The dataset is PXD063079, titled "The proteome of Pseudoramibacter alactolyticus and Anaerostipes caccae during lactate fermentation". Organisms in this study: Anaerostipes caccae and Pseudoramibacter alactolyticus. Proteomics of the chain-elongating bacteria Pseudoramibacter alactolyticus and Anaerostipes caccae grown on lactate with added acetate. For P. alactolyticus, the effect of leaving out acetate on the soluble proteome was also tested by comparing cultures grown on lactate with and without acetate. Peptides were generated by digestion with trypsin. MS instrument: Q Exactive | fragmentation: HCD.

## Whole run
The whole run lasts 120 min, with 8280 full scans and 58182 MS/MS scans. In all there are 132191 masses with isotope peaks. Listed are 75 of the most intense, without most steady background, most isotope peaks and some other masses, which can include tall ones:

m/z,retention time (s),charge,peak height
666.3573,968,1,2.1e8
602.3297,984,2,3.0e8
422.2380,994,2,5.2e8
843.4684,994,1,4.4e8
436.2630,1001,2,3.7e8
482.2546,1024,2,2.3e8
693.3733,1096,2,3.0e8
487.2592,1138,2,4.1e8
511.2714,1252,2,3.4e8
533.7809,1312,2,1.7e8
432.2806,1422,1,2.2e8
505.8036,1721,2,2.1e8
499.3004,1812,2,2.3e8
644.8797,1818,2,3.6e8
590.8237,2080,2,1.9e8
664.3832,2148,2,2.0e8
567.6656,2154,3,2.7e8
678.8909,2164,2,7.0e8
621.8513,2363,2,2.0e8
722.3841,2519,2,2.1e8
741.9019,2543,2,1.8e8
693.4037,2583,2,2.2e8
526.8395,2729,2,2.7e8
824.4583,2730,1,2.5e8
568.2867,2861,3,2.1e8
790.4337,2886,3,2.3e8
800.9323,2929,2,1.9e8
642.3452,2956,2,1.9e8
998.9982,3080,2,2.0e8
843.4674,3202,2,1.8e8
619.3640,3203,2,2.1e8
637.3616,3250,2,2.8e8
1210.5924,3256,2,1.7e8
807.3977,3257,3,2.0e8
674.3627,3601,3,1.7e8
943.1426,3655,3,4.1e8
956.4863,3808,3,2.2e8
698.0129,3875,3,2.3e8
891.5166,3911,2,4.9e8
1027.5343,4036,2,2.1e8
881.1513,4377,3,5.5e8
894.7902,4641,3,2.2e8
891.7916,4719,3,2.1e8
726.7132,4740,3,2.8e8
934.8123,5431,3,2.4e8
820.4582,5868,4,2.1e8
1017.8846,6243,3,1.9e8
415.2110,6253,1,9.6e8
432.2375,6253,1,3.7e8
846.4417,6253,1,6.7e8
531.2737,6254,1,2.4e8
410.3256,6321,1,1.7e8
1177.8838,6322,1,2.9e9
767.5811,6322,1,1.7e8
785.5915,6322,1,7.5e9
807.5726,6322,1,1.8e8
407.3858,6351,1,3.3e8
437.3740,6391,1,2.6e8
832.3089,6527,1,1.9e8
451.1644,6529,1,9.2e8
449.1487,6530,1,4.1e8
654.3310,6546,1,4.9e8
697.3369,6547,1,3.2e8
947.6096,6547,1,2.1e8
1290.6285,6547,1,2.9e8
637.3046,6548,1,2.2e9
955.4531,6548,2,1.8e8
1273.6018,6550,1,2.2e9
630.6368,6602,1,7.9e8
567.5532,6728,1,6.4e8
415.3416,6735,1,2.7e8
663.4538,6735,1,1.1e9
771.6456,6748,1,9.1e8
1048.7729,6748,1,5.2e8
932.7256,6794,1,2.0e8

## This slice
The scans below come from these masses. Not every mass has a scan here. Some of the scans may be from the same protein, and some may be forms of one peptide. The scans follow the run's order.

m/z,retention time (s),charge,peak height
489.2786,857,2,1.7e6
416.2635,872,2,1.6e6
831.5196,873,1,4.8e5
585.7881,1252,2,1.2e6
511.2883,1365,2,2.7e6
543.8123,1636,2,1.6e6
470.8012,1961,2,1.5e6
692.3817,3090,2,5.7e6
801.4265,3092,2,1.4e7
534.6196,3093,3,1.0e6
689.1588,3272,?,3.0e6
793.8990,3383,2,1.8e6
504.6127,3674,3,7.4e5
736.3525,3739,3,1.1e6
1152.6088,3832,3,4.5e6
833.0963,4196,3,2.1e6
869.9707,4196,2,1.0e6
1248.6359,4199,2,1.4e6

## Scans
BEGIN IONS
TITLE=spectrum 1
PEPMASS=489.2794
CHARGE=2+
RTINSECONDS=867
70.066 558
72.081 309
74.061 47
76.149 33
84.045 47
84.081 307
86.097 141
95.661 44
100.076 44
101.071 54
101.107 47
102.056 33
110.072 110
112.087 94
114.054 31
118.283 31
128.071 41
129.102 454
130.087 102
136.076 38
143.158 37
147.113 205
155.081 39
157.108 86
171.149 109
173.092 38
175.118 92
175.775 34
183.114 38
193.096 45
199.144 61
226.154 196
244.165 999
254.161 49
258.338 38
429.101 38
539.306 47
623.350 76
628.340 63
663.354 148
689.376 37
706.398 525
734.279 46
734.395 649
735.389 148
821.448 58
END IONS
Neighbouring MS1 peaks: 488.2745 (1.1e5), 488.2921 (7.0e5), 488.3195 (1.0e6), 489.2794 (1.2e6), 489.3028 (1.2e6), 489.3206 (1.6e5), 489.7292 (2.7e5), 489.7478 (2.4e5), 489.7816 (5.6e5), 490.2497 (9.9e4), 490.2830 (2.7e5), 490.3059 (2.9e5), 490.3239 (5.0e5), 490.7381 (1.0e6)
Matched peaks: imm P = 70.066; imm T = 74.061; imm K-NH3 = 84.081; imm K = 101.107; imm R-NH3 = 112.087; y1-H2O = 129.102; y1-NH3 = 130.087; y1 = 147.113; internal PG = 155.081; y2-H2O = 226.154; y2 = 244.165; b2 = 254.161; y7 = 623.350; b7 = 663.354; a8 = 706.398; b8 = 734.395; y9 = 821.448
Interpretation: RPTPPGGAPK
Est. probability: 0.99
From: Small ribosomal subunit protein uS4 (rpsD, E6MHJ8)

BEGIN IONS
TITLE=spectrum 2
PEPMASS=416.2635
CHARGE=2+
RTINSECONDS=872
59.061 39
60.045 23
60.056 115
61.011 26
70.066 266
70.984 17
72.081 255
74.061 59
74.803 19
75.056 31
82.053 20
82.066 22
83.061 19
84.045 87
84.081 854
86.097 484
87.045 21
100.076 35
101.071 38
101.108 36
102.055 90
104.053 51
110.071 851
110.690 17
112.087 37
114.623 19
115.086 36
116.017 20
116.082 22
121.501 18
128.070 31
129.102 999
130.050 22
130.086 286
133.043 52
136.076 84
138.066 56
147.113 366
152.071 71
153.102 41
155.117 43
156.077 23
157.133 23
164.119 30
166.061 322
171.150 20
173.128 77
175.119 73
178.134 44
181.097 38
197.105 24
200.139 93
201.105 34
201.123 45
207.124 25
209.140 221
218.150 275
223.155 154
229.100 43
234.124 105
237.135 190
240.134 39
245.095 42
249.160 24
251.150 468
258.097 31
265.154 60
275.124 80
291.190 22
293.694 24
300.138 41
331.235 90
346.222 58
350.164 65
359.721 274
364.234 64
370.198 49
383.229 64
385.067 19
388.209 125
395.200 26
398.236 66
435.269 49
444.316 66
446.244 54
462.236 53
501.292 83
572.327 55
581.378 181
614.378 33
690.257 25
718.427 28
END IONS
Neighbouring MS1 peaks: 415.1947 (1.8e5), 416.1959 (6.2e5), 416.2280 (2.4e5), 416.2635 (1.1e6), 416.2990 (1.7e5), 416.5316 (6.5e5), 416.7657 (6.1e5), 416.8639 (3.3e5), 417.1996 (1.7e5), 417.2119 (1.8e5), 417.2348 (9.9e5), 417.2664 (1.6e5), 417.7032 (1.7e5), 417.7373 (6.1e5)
Matched peaks: imm K-NH3 = 84.081; imm L/I = 86.097; imm K = 101.108; imm H = 110.071; y1-H2O = 129.102; y1-NH3 = 130.086; y1 = 147.113; y2-H2O = 200.139; y2-NH3 = 201.123; y2 = 218.150; a2 = 223.155; b2 = 251.150; y5²⁺ = 291.190; y3 = 331.235; y6²⁺ = 359.721; internal HLI = 364.234; b3-H2O = 370.198; b3 = 388.209; internal HLIA = 435.269; y4 = 444.316; b4 = 501.292; y5 = 581.378; b5 = 614.378; y6 = 718.427
Interpretation: IHHLIAK
Est. probability: 0.99
From: Transcriptional regulator, MarR family (HMP0721_1680, E6MHX5)

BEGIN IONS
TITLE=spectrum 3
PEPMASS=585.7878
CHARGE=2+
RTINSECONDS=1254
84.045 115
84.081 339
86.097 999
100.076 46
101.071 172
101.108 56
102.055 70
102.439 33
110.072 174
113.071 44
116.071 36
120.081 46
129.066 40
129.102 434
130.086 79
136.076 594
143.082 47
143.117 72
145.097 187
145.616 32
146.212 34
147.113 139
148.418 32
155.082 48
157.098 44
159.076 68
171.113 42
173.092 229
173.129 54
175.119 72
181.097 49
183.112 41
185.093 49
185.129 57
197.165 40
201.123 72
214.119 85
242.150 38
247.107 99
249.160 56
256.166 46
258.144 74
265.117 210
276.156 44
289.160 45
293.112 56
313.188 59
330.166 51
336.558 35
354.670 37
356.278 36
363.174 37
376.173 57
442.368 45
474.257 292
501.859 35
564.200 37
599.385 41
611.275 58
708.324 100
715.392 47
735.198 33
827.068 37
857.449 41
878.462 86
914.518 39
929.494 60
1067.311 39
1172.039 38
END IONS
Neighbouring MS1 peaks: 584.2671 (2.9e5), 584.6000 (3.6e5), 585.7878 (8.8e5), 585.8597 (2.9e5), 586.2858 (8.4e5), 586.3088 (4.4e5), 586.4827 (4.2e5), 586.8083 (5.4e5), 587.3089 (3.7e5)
Matched peaks: imm E-H2O = 84.045; imm K-NH3 = 84.081; imm L/I = 86.097; imm Q = 101.071; imm K = 101.108; a1 = 102.055; y1-H2O = 129.102; y1-NH3 = 130.086; imm Y = 136.076; y1 = 147.113; y2-H2O = 258.144; a2 = 265.117; y2 = 276.156; b2 = 293.112; y4 = 474.257; y6 = 715.392; y7 = 878.462
Interpretation: EYYLQPTEK
Est. probability: 0.65
Competing matches: none of these, 0.35
From: Transcriptional regulator, MarR family (HMP0721_1680, E6MHX5), if the peptide is right

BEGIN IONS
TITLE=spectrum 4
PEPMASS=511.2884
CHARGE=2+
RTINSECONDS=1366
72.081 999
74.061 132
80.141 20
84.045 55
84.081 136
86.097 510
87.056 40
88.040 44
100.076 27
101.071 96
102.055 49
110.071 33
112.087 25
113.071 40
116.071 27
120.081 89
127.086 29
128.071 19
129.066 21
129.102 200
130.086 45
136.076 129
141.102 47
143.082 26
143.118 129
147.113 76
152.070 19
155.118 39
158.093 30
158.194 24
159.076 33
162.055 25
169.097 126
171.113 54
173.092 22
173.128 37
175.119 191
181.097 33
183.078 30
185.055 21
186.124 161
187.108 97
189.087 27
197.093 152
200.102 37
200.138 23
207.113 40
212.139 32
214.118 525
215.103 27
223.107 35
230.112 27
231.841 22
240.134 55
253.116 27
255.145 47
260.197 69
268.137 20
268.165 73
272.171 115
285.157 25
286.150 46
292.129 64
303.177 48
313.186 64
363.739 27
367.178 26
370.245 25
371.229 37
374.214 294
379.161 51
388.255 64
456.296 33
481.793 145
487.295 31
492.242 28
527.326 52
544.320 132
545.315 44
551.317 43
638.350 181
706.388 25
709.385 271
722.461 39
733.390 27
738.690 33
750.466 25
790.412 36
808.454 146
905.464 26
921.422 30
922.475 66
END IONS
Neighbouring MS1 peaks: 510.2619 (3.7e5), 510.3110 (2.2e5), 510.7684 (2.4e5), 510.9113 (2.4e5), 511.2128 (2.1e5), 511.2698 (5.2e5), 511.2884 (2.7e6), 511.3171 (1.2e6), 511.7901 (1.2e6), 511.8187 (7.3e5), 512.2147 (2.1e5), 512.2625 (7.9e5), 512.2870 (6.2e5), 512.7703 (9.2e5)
Matched peaks: imm V = 72.081; imm Q-NH3 = 84.045; imm K-NH3 = 84.081; imm L/I = 86.097; imm N = 87.056; imm Q = 101.071; y1-H2O = 129.102; y1-NH3 = 130.086; imm Y = 136.076; internal VA-CO = 143.118; y1 = 147.113; internal AS = 159.076; internal VA = 171.113; a2 = 186.124; b2-NH3 = 197.093; b2 = 214.118; y2 = 260.197; internal NVA = 285.157; internal YQ = 292.129; b3 = 313.186; y3-H2O = 370.245; y3-NH3 = 371.229; internal SYQ = 379.161; y3 = 388.255; internal SYQL = 492.242; y4 = 551.317; y5 = 638.350; y6 = 709.385; y7 = 808.454; y8-NH3 = 905.464
Interpretation: VNVASYQLK
Est. probability: 0.99
From: Small ribosomal subunit protein uS4 (rpsD, E6MHJ8)

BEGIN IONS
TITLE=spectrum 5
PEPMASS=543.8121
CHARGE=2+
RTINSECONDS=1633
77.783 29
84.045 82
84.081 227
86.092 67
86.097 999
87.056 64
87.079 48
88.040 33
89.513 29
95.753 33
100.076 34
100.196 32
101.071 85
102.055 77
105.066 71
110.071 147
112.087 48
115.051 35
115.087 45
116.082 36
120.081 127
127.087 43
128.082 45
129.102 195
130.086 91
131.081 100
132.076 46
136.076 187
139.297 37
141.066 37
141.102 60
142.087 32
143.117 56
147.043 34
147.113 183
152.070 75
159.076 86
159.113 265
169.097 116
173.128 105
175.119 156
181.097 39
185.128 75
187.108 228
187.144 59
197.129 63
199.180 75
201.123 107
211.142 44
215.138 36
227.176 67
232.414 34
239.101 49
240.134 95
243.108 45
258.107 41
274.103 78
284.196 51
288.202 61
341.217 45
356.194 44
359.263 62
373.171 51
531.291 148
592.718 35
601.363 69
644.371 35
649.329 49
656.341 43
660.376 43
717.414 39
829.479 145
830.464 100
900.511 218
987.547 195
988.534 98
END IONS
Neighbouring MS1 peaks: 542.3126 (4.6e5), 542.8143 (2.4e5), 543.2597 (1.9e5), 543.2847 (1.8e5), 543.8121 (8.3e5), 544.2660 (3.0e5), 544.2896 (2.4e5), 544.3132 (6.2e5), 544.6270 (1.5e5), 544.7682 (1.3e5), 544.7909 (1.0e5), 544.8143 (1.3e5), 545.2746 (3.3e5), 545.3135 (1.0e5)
Matched peaks: imm Q-NH3 = 84.045; imm K-NH3 = 84.081; imm L/I = 86.097; imm N = 87.056; imm D = 88.040; imm Q = 101.071; y1-H2O = 129.102; y1-NH3 = 130.086; y1 = 147.113; a2 = 159.113; b2-H2O = 169.097; b2 = 187.108; b3-H2O = 240.134; internal SAD = 274.103; internal QLV = 341.217; internal INQ = 356.194; y3 = 359.263; b4 = 373.171; y5 = 601.363; y7 = 829.479; y8 = 900.511; y9 = 987.547
Interpretation: VSADINQLVK
Est. probability: 0.99
From: Phospho-2-dehydro-3-deoxyheptonate aldolase (HMP0721_0994, E6MG61)

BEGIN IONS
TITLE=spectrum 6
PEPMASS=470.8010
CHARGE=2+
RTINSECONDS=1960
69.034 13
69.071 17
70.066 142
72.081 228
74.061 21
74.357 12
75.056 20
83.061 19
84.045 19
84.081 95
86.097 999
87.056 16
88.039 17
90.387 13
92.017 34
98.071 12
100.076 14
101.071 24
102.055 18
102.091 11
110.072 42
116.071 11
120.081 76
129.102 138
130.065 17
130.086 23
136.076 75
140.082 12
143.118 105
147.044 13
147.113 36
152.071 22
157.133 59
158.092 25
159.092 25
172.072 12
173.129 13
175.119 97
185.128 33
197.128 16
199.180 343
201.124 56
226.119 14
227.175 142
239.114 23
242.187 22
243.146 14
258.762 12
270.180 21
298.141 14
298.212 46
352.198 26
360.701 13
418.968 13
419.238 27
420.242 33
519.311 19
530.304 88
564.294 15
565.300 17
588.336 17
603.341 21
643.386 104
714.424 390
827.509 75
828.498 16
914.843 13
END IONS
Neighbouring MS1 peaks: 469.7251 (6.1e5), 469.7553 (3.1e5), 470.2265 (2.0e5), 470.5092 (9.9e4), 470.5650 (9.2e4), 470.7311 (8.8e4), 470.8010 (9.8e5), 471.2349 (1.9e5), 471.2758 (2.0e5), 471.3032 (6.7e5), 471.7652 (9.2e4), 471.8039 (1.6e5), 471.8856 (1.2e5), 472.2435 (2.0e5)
Matched peaks: imm Q-NH3 = 84.045; imm L/I = 86.097; imm N = 87.056; imm Q = 101.071; internal LA-CO = 157.133; y1-NH3 = 158.092; y1 = 175.119; internal LA = 185.128; a2 = 199.180; b2 = 227.175; b3 = 298.212; y4 = 530.304; y5 = 643.386; y6 = 714.424; y7 = 827.509
Interpretation: LLALNQLR
Est. probability: 0.95
From: Putative neutral zinc metallopeptidase (HMP0721_0770, E6MFI7)

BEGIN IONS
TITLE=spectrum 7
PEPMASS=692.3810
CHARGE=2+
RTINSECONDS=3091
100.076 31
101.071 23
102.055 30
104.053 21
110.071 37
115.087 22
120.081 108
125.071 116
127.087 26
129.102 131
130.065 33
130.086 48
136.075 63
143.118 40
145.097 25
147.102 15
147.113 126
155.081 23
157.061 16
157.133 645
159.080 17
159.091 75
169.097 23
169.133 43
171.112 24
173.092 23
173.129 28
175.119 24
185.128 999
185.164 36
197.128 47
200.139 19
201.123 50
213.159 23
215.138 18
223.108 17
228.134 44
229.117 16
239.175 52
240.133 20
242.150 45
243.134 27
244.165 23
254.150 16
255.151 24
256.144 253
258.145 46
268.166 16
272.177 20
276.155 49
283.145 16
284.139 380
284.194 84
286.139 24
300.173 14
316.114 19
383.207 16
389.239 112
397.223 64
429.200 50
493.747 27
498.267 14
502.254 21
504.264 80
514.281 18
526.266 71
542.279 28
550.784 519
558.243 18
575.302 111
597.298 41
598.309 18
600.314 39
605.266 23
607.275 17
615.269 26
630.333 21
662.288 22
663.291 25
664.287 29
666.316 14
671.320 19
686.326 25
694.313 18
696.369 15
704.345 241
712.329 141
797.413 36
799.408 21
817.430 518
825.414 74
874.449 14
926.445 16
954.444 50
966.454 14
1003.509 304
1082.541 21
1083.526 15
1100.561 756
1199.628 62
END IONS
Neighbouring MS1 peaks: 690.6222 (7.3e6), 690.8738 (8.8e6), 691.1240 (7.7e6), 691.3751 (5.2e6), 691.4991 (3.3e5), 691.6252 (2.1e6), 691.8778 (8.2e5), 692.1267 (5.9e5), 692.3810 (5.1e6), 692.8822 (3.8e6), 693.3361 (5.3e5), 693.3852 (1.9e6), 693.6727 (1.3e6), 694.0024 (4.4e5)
Matched peaks: imm E = 102.055; y1-H2O = 129.102; y1-NH3 = 130.086; y1 = 147.113; a2 = 157.133; imm W = 159.091; internal VP-CO = 169.133; b2 = 185.128; internal IV-CO = 185.164; internal VP = 197.128; internal DL-CO = 201.123; internal IV = 213.159; internal LE-CO = 215.138; internal DL = 229.117; internal LE = 243.134; internal PW-CO = 256.144; y2-H2O = 258.145; internal WL-CO = 272.177; y2 = 276.155; internal PW = 284.139; b3 = 284.194; internal WL = 300.173; internal EAD = 316.114; internal VPW = 383.207; y3 = 389.239; internal PWL = 397.223; internal LEAD = 429.200; y8-NH3²⁺ = 493.747; y8²⁺ = 502.254; y4 = 504.264; internal PWLE = 526.266; y9²⁺ = 550.784; y5 = 575.302; internal PWLEA = 597.298; y10²⁺ = 600.314; y6 = 704.345; internal PWLEAD = 712.329; y7 = 817.430; y8 = 1003.509; y9-H2O = 1082.541; y9-NH3 = 1083.526; y9 = 1100.561; y10 = 1199.628
Interpretation: AIVPWLEADLEK
Est. probability: 0.99
From: Small ribosomal subunit protein uS4 (rpsD, E6MHJ8)

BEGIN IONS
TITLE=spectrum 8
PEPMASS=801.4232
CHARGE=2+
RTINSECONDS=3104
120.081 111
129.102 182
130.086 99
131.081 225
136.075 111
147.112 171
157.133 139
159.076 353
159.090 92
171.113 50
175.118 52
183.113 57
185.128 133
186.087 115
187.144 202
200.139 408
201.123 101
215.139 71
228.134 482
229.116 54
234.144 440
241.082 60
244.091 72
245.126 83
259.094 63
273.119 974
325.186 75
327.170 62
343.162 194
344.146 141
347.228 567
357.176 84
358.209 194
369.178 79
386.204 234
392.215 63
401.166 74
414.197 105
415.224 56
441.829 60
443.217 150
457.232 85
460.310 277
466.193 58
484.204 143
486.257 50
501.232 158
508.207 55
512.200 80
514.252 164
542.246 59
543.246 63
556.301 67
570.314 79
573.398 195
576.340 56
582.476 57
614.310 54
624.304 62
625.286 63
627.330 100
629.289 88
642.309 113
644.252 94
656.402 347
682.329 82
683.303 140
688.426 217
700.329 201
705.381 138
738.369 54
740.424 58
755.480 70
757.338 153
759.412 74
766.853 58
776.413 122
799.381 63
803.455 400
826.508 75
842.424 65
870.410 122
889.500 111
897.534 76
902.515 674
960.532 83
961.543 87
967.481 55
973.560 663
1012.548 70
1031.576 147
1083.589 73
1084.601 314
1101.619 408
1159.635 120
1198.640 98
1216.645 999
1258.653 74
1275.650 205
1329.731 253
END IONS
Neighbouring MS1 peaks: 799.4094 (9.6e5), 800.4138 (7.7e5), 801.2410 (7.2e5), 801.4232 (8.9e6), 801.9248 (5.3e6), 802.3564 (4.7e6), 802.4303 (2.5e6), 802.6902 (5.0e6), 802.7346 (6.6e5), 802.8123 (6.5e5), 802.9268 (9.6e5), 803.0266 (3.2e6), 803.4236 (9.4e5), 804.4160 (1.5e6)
Matched peaks: y1-H2O = 129.102; y1-NH3 = 130.086; y1 = 147.112; a3 = 200.139; b3 = 228.134; y4 = 392.215; y6 = 576.340; b7-H2O = 624.304; b7 = 642.309; y7 = 705.381; y8 = 776.413; y9 = 889.500; y10 = 960.532; y10+i = 961.543; y11 = 1031.576; y13 = 1275.650
Interpretation: GGLVDEAALAEALTSGK
Est. probability: 0.90
From: 4-phosphoerythronate dehydrogenase (pdxB, E6MJQ6)

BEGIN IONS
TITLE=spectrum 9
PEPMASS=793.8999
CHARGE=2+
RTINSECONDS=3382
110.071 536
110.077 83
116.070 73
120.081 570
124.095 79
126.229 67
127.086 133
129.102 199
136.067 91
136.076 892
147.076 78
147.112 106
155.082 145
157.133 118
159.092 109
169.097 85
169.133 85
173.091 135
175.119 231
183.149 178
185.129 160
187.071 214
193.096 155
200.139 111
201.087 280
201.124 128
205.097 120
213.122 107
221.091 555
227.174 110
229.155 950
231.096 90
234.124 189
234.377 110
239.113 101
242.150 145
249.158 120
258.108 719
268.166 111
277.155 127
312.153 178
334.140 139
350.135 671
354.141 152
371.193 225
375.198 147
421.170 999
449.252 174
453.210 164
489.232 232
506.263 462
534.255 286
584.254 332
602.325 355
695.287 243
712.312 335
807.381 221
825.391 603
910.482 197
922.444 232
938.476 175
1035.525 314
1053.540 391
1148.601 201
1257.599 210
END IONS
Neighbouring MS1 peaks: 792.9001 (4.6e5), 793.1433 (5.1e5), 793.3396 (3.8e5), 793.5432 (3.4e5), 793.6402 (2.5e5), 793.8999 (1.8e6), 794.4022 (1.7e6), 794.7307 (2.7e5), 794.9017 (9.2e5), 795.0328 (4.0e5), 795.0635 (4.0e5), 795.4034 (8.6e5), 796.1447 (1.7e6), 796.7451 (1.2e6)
Matched peaks: imm H = 110.071; imm Y = 136.076; internal AI-CO = 157.133; internal EA-CO = 173.091; internal AI = 185.129; internal GE = 187.071; a2 = 193.096; internal EA = 201.087; b2 = 221.091; internal IL = 227.174; y2 = 229.155; internal HT = 239.113; internal LQ = 242.150; internal GEA = 258.108; b3 = 350.135; internal DHT = 354.141; internal GEAI = 371.193; b4 = 421.170; y4-H2O = 449.252; internal VDHT = 453.210; a5 = 506.263; b5 = 534.255; y8-H2O = 922.444; y9-H2O = 1035.525; y9 = 1053.540; b11 = 1257.599
Interpretation: YGEAILQMVDHTPI
Est. probability: 0.90
From: HRDC domain protein (HMP0721_1023, E6MG90)

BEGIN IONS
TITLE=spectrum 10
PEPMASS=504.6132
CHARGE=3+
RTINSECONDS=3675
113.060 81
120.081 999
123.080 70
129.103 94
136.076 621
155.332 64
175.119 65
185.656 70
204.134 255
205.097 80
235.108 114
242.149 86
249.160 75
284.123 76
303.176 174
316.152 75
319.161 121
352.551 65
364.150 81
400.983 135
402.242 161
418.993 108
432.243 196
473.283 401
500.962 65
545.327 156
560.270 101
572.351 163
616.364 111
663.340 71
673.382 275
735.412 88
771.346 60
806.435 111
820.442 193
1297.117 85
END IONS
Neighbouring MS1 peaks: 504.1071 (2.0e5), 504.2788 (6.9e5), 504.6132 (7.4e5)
Matched peaks: imm Y = 136.076; y1 = 175.119; a2 = 249.160; y3 = 303.176; internal LSD = 316.152; y4 = 402.242; y5 = 473.283; y6 = 572.351; y7 = 735.412
Interpretation: YLSDLLAYVAVGAR with an M+1 precursor
Est. probability: 0.90
From: Phospho-2-dehydro-3-deoxyheptonate aldolase (HMP0721_0994, E6MG61)

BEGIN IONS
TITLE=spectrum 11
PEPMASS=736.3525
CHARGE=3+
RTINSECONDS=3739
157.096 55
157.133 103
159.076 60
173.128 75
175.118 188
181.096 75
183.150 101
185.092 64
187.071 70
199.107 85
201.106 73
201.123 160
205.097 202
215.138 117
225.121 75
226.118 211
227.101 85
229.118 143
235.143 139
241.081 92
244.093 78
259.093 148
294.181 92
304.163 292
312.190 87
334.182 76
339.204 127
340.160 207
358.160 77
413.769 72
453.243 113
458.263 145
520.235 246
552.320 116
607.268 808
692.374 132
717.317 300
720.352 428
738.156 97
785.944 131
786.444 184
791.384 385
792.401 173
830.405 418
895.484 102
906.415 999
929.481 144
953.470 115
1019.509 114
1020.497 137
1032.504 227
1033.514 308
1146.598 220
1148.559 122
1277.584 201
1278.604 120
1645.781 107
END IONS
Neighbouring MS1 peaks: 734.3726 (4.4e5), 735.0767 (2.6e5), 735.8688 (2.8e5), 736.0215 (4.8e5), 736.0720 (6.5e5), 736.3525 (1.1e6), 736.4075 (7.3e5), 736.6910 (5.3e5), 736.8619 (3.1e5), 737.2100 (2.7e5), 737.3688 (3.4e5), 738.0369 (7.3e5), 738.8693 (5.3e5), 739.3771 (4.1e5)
Matched peaks: internal DA-CO = 159.076; internal LS-CO = 173.128; y1 = 175.118; internal DA = 187.071; internal LS = 201.123; internal PQ = 226.118; internal VE = 229.118; a2 = 235.143; internal EE-H2O = 241.081; internal EE = 259.093; y2 = 304.163; internal PQN = 340.160; internal VEE = 358.160; internal PQNL = 453.243; y4 = 520.235; y5 = 607.268; b6 = 717.317; y6 = 720.352; y7 = 791.384; b7 = 830.405; y8 = 906.415; b8 = 929.481; y9 = 1019.509; y10 = 1148.559; y11 = 1277.584
Interpretation: VYDPQNLVEEIDALSSEER with an M+1 precursor
Est. probability: 0.99
From: HRDC domain protein (HMP0721_1023, E6MG90)

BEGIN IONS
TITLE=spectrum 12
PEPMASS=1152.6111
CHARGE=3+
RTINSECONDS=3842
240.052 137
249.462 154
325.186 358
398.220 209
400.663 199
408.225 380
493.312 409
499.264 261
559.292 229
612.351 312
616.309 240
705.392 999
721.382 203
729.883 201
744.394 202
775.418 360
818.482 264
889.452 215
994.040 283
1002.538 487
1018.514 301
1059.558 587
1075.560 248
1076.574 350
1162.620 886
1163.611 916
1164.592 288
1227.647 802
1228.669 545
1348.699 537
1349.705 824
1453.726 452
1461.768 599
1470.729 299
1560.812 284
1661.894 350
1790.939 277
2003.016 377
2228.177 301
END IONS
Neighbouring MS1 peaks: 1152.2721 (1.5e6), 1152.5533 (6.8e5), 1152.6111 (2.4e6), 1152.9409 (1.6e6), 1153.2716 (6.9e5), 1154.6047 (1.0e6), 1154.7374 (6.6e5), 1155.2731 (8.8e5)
Matched peaks: no ion series assigned
Interpretation: unknown

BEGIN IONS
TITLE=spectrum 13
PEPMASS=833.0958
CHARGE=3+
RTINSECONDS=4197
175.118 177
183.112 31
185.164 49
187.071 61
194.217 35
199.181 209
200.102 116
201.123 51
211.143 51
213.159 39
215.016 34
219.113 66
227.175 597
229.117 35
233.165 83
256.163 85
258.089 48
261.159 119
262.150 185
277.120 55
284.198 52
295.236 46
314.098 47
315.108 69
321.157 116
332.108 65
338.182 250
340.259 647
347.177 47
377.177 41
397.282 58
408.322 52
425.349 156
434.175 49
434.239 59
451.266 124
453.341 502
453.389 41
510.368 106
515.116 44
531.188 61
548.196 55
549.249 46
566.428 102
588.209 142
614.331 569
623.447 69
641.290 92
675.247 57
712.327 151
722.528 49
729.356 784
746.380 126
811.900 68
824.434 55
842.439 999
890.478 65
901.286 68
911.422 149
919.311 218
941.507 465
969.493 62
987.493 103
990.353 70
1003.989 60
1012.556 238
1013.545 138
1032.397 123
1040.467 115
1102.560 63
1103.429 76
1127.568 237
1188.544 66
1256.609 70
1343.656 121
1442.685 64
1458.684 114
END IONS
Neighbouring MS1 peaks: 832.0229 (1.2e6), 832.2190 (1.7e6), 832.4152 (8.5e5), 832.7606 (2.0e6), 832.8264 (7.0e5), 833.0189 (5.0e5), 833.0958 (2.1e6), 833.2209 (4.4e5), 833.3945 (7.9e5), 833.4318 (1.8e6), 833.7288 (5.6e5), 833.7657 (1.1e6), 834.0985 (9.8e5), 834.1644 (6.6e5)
Matched peaks: y1 = 175.118; internal VL-CO = 185.164; internal AD = 187.071; a2 = 199.181; internal LD-CO = 201.123; internal VL = 213.159; b2 = 227.175; internal LD = 229.117; internal PC[Carbamidomethyl] = 258.089; internal IIG = 284.198; internal DSE-H2O = 314.098; y2-NH3 = 321.157; internal DSE = 332.108; y2 = 338.182; b3 = 340.259; internal LIIG = 397.282; a4 = 425.349; y3-NH3 = 434.239; y3 = 451.266; b4 = 453.341; internal PC[Carbamidomethyl]SAD = 531.188; b5 = 566.428; y4 = 614.331; b6 = 623.447; y5-NH3 = 712.327; y5 = 729.356; y6-H2O = 824.434; y6 = 842.439; y7 = 941.507; y8 = 1012.556; y9 = 1127.568; y10 = 1256.609; y11 = 1343.656; y12 = 1458.684
Interpretation: LLLIIGPC[Carbamidomethyl]SADSEDAVLDYLYR with an M+1 precursor
Est. probability: 0.99
From: Phospho-2-dehydro-3-deoxyheptonate aldolase (HMP0721_0994, E6MG61)

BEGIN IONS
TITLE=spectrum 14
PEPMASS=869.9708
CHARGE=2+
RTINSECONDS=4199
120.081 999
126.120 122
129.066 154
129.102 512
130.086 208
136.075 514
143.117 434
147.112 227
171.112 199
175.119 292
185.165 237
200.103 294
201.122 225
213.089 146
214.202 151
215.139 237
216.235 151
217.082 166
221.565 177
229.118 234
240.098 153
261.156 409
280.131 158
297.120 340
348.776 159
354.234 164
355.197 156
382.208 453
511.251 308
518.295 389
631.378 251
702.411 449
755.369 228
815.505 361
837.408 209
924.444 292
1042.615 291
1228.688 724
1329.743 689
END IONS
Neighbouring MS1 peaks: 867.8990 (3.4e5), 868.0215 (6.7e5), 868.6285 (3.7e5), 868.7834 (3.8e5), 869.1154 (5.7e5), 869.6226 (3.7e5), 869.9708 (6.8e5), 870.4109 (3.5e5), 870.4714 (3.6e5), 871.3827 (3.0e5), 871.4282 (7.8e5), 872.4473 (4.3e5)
Matched peaks: y1 = 175.119; b2 = 240.098; b3 = 297.120; b5 = 511.251; y4 = 518.295; y5 = 631.378; y6 = 702.411; y7 = 815.505; b9 = 924.444; y11 = 1228.688; y12 = 1329.743
Interpretation: [Gln->pyro-Glu]-QQGITGENLLALLETR
Est. probability: 0.99
From: Small ribosomal subunit protein uS4 (rpsD, E6MHJ8)

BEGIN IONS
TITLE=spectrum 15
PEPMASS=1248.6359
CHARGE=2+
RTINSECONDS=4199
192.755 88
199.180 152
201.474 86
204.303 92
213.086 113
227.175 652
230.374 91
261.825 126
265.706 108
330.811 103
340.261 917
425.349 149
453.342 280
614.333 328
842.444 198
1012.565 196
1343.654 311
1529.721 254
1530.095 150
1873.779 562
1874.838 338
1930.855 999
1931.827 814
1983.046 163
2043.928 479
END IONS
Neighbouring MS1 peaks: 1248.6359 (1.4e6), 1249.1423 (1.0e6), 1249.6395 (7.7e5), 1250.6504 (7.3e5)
Matched peaks: a2 = 199.180; b2 = 227.175; b3 = 340.261; a4 = 425.349; b4 = 453.342; y4 = 614.333; y6 = 842.444; y11 = 1343.654; y13 = 1529.721; y17 = 1930.855; y18 = 2043.928
Interpretation: LLLIIGPC[Carbamidomethyl]SADSEDAVLDYLYR
Est. probability: 0.90
From: Phospho-2-dehydro-3-deoxyheptonate aldolase (HMP0721_0994, E6MG61)

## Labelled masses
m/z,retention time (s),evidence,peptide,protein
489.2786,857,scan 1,RPTPPGGAPK,rpsD
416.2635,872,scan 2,IHHLIAK,"Transcriptional regulator, MarR family (E6MHX5)"
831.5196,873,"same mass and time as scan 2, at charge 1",IHHLIAK,"Transcriptional regulator, MarR family (E6MHX5)"
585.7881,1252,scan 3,EYYLQPTEK (uncertain),"Transcriptional regulator, MarR family (E6MHX5), if the peptide is right"
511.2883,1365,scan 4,VNVASYQLK,rpsD
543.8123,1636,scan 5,VSADINQLVK,Phospho-2-dehydro-3-deoxyheptonate aldolase (E6MG61)
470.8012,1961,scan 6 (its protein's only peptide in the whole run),LLALNQLR,Putative neutral zinc metallopeptidase (E6MFI7) (rests on one peptide)
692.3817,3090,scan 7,AIVPWLEADLEK,rpsD
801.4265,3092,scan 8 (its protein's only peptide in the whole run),GGLVDEAALAEALTSGK,pdxB (rests on one peptide)
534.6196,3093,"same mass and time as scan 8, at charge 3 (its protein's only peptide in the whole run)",GGLVDEAALAEALTSGK,pdxB (rests on one peptide)
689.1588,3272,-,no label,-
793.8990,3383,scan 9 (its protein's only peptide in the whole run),YGEAILQMVDHTPI,HRDC domain protein (E6MG90) (rests on one peptide)
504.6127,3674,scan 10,YLSDLLAYVAVGAR with an M+1 precursor,Phospho-2-dehydro-3-deoxyheptonate aldolase (E6MG61)
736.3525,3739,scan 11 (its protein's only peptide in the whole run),VYDPQNLVEEIDALSSEER with an M+1 precursor,HRDC domain protein (E6MG90) (rests on one peptide)
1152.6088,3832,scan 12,no label,-
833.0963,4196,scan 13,LLLIIGPC[Carbamidomethyl]SADSEDAVLDYLYR with an M+1 precursor,Phospho-2-dehydro-3-deoxyheptonate aldolase (E6MG61)
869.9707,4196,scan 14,[Gln->pyro-Glu]-QQGITGENLLALLETR,rpsD
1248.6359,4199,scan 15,LLLIIGPC[Carbamidomethyl]SADSEDAVLDYLYR,Phospho-2-dehydro-3-deoxyheptonate aldolase (E6MG61)

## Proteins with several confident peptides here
- Scans 1, 4, 7 and 14: 4 peptides of Small ribosomal subunit protein uS4 (rpsD, E6MHJ8). These scans cover residues 37-46, 85-100, 133-141 and 169-180 of its 209 residues.
- Scans 5, 10, 13 and 15: 3 peptides of Phospho-2-dehydro-3-deoxyheptonate aldolase (HMP0721_0994, E6MG61). These scans cover residues 52-73, 152-165 and 294-303 of its 348 residues.
- Scans 9 and 11: 2 peptides of HRDC domain protein (HMP0721_1023, E6MG90). These scans cover residues 266-284 and 354-367 of its 367 residues.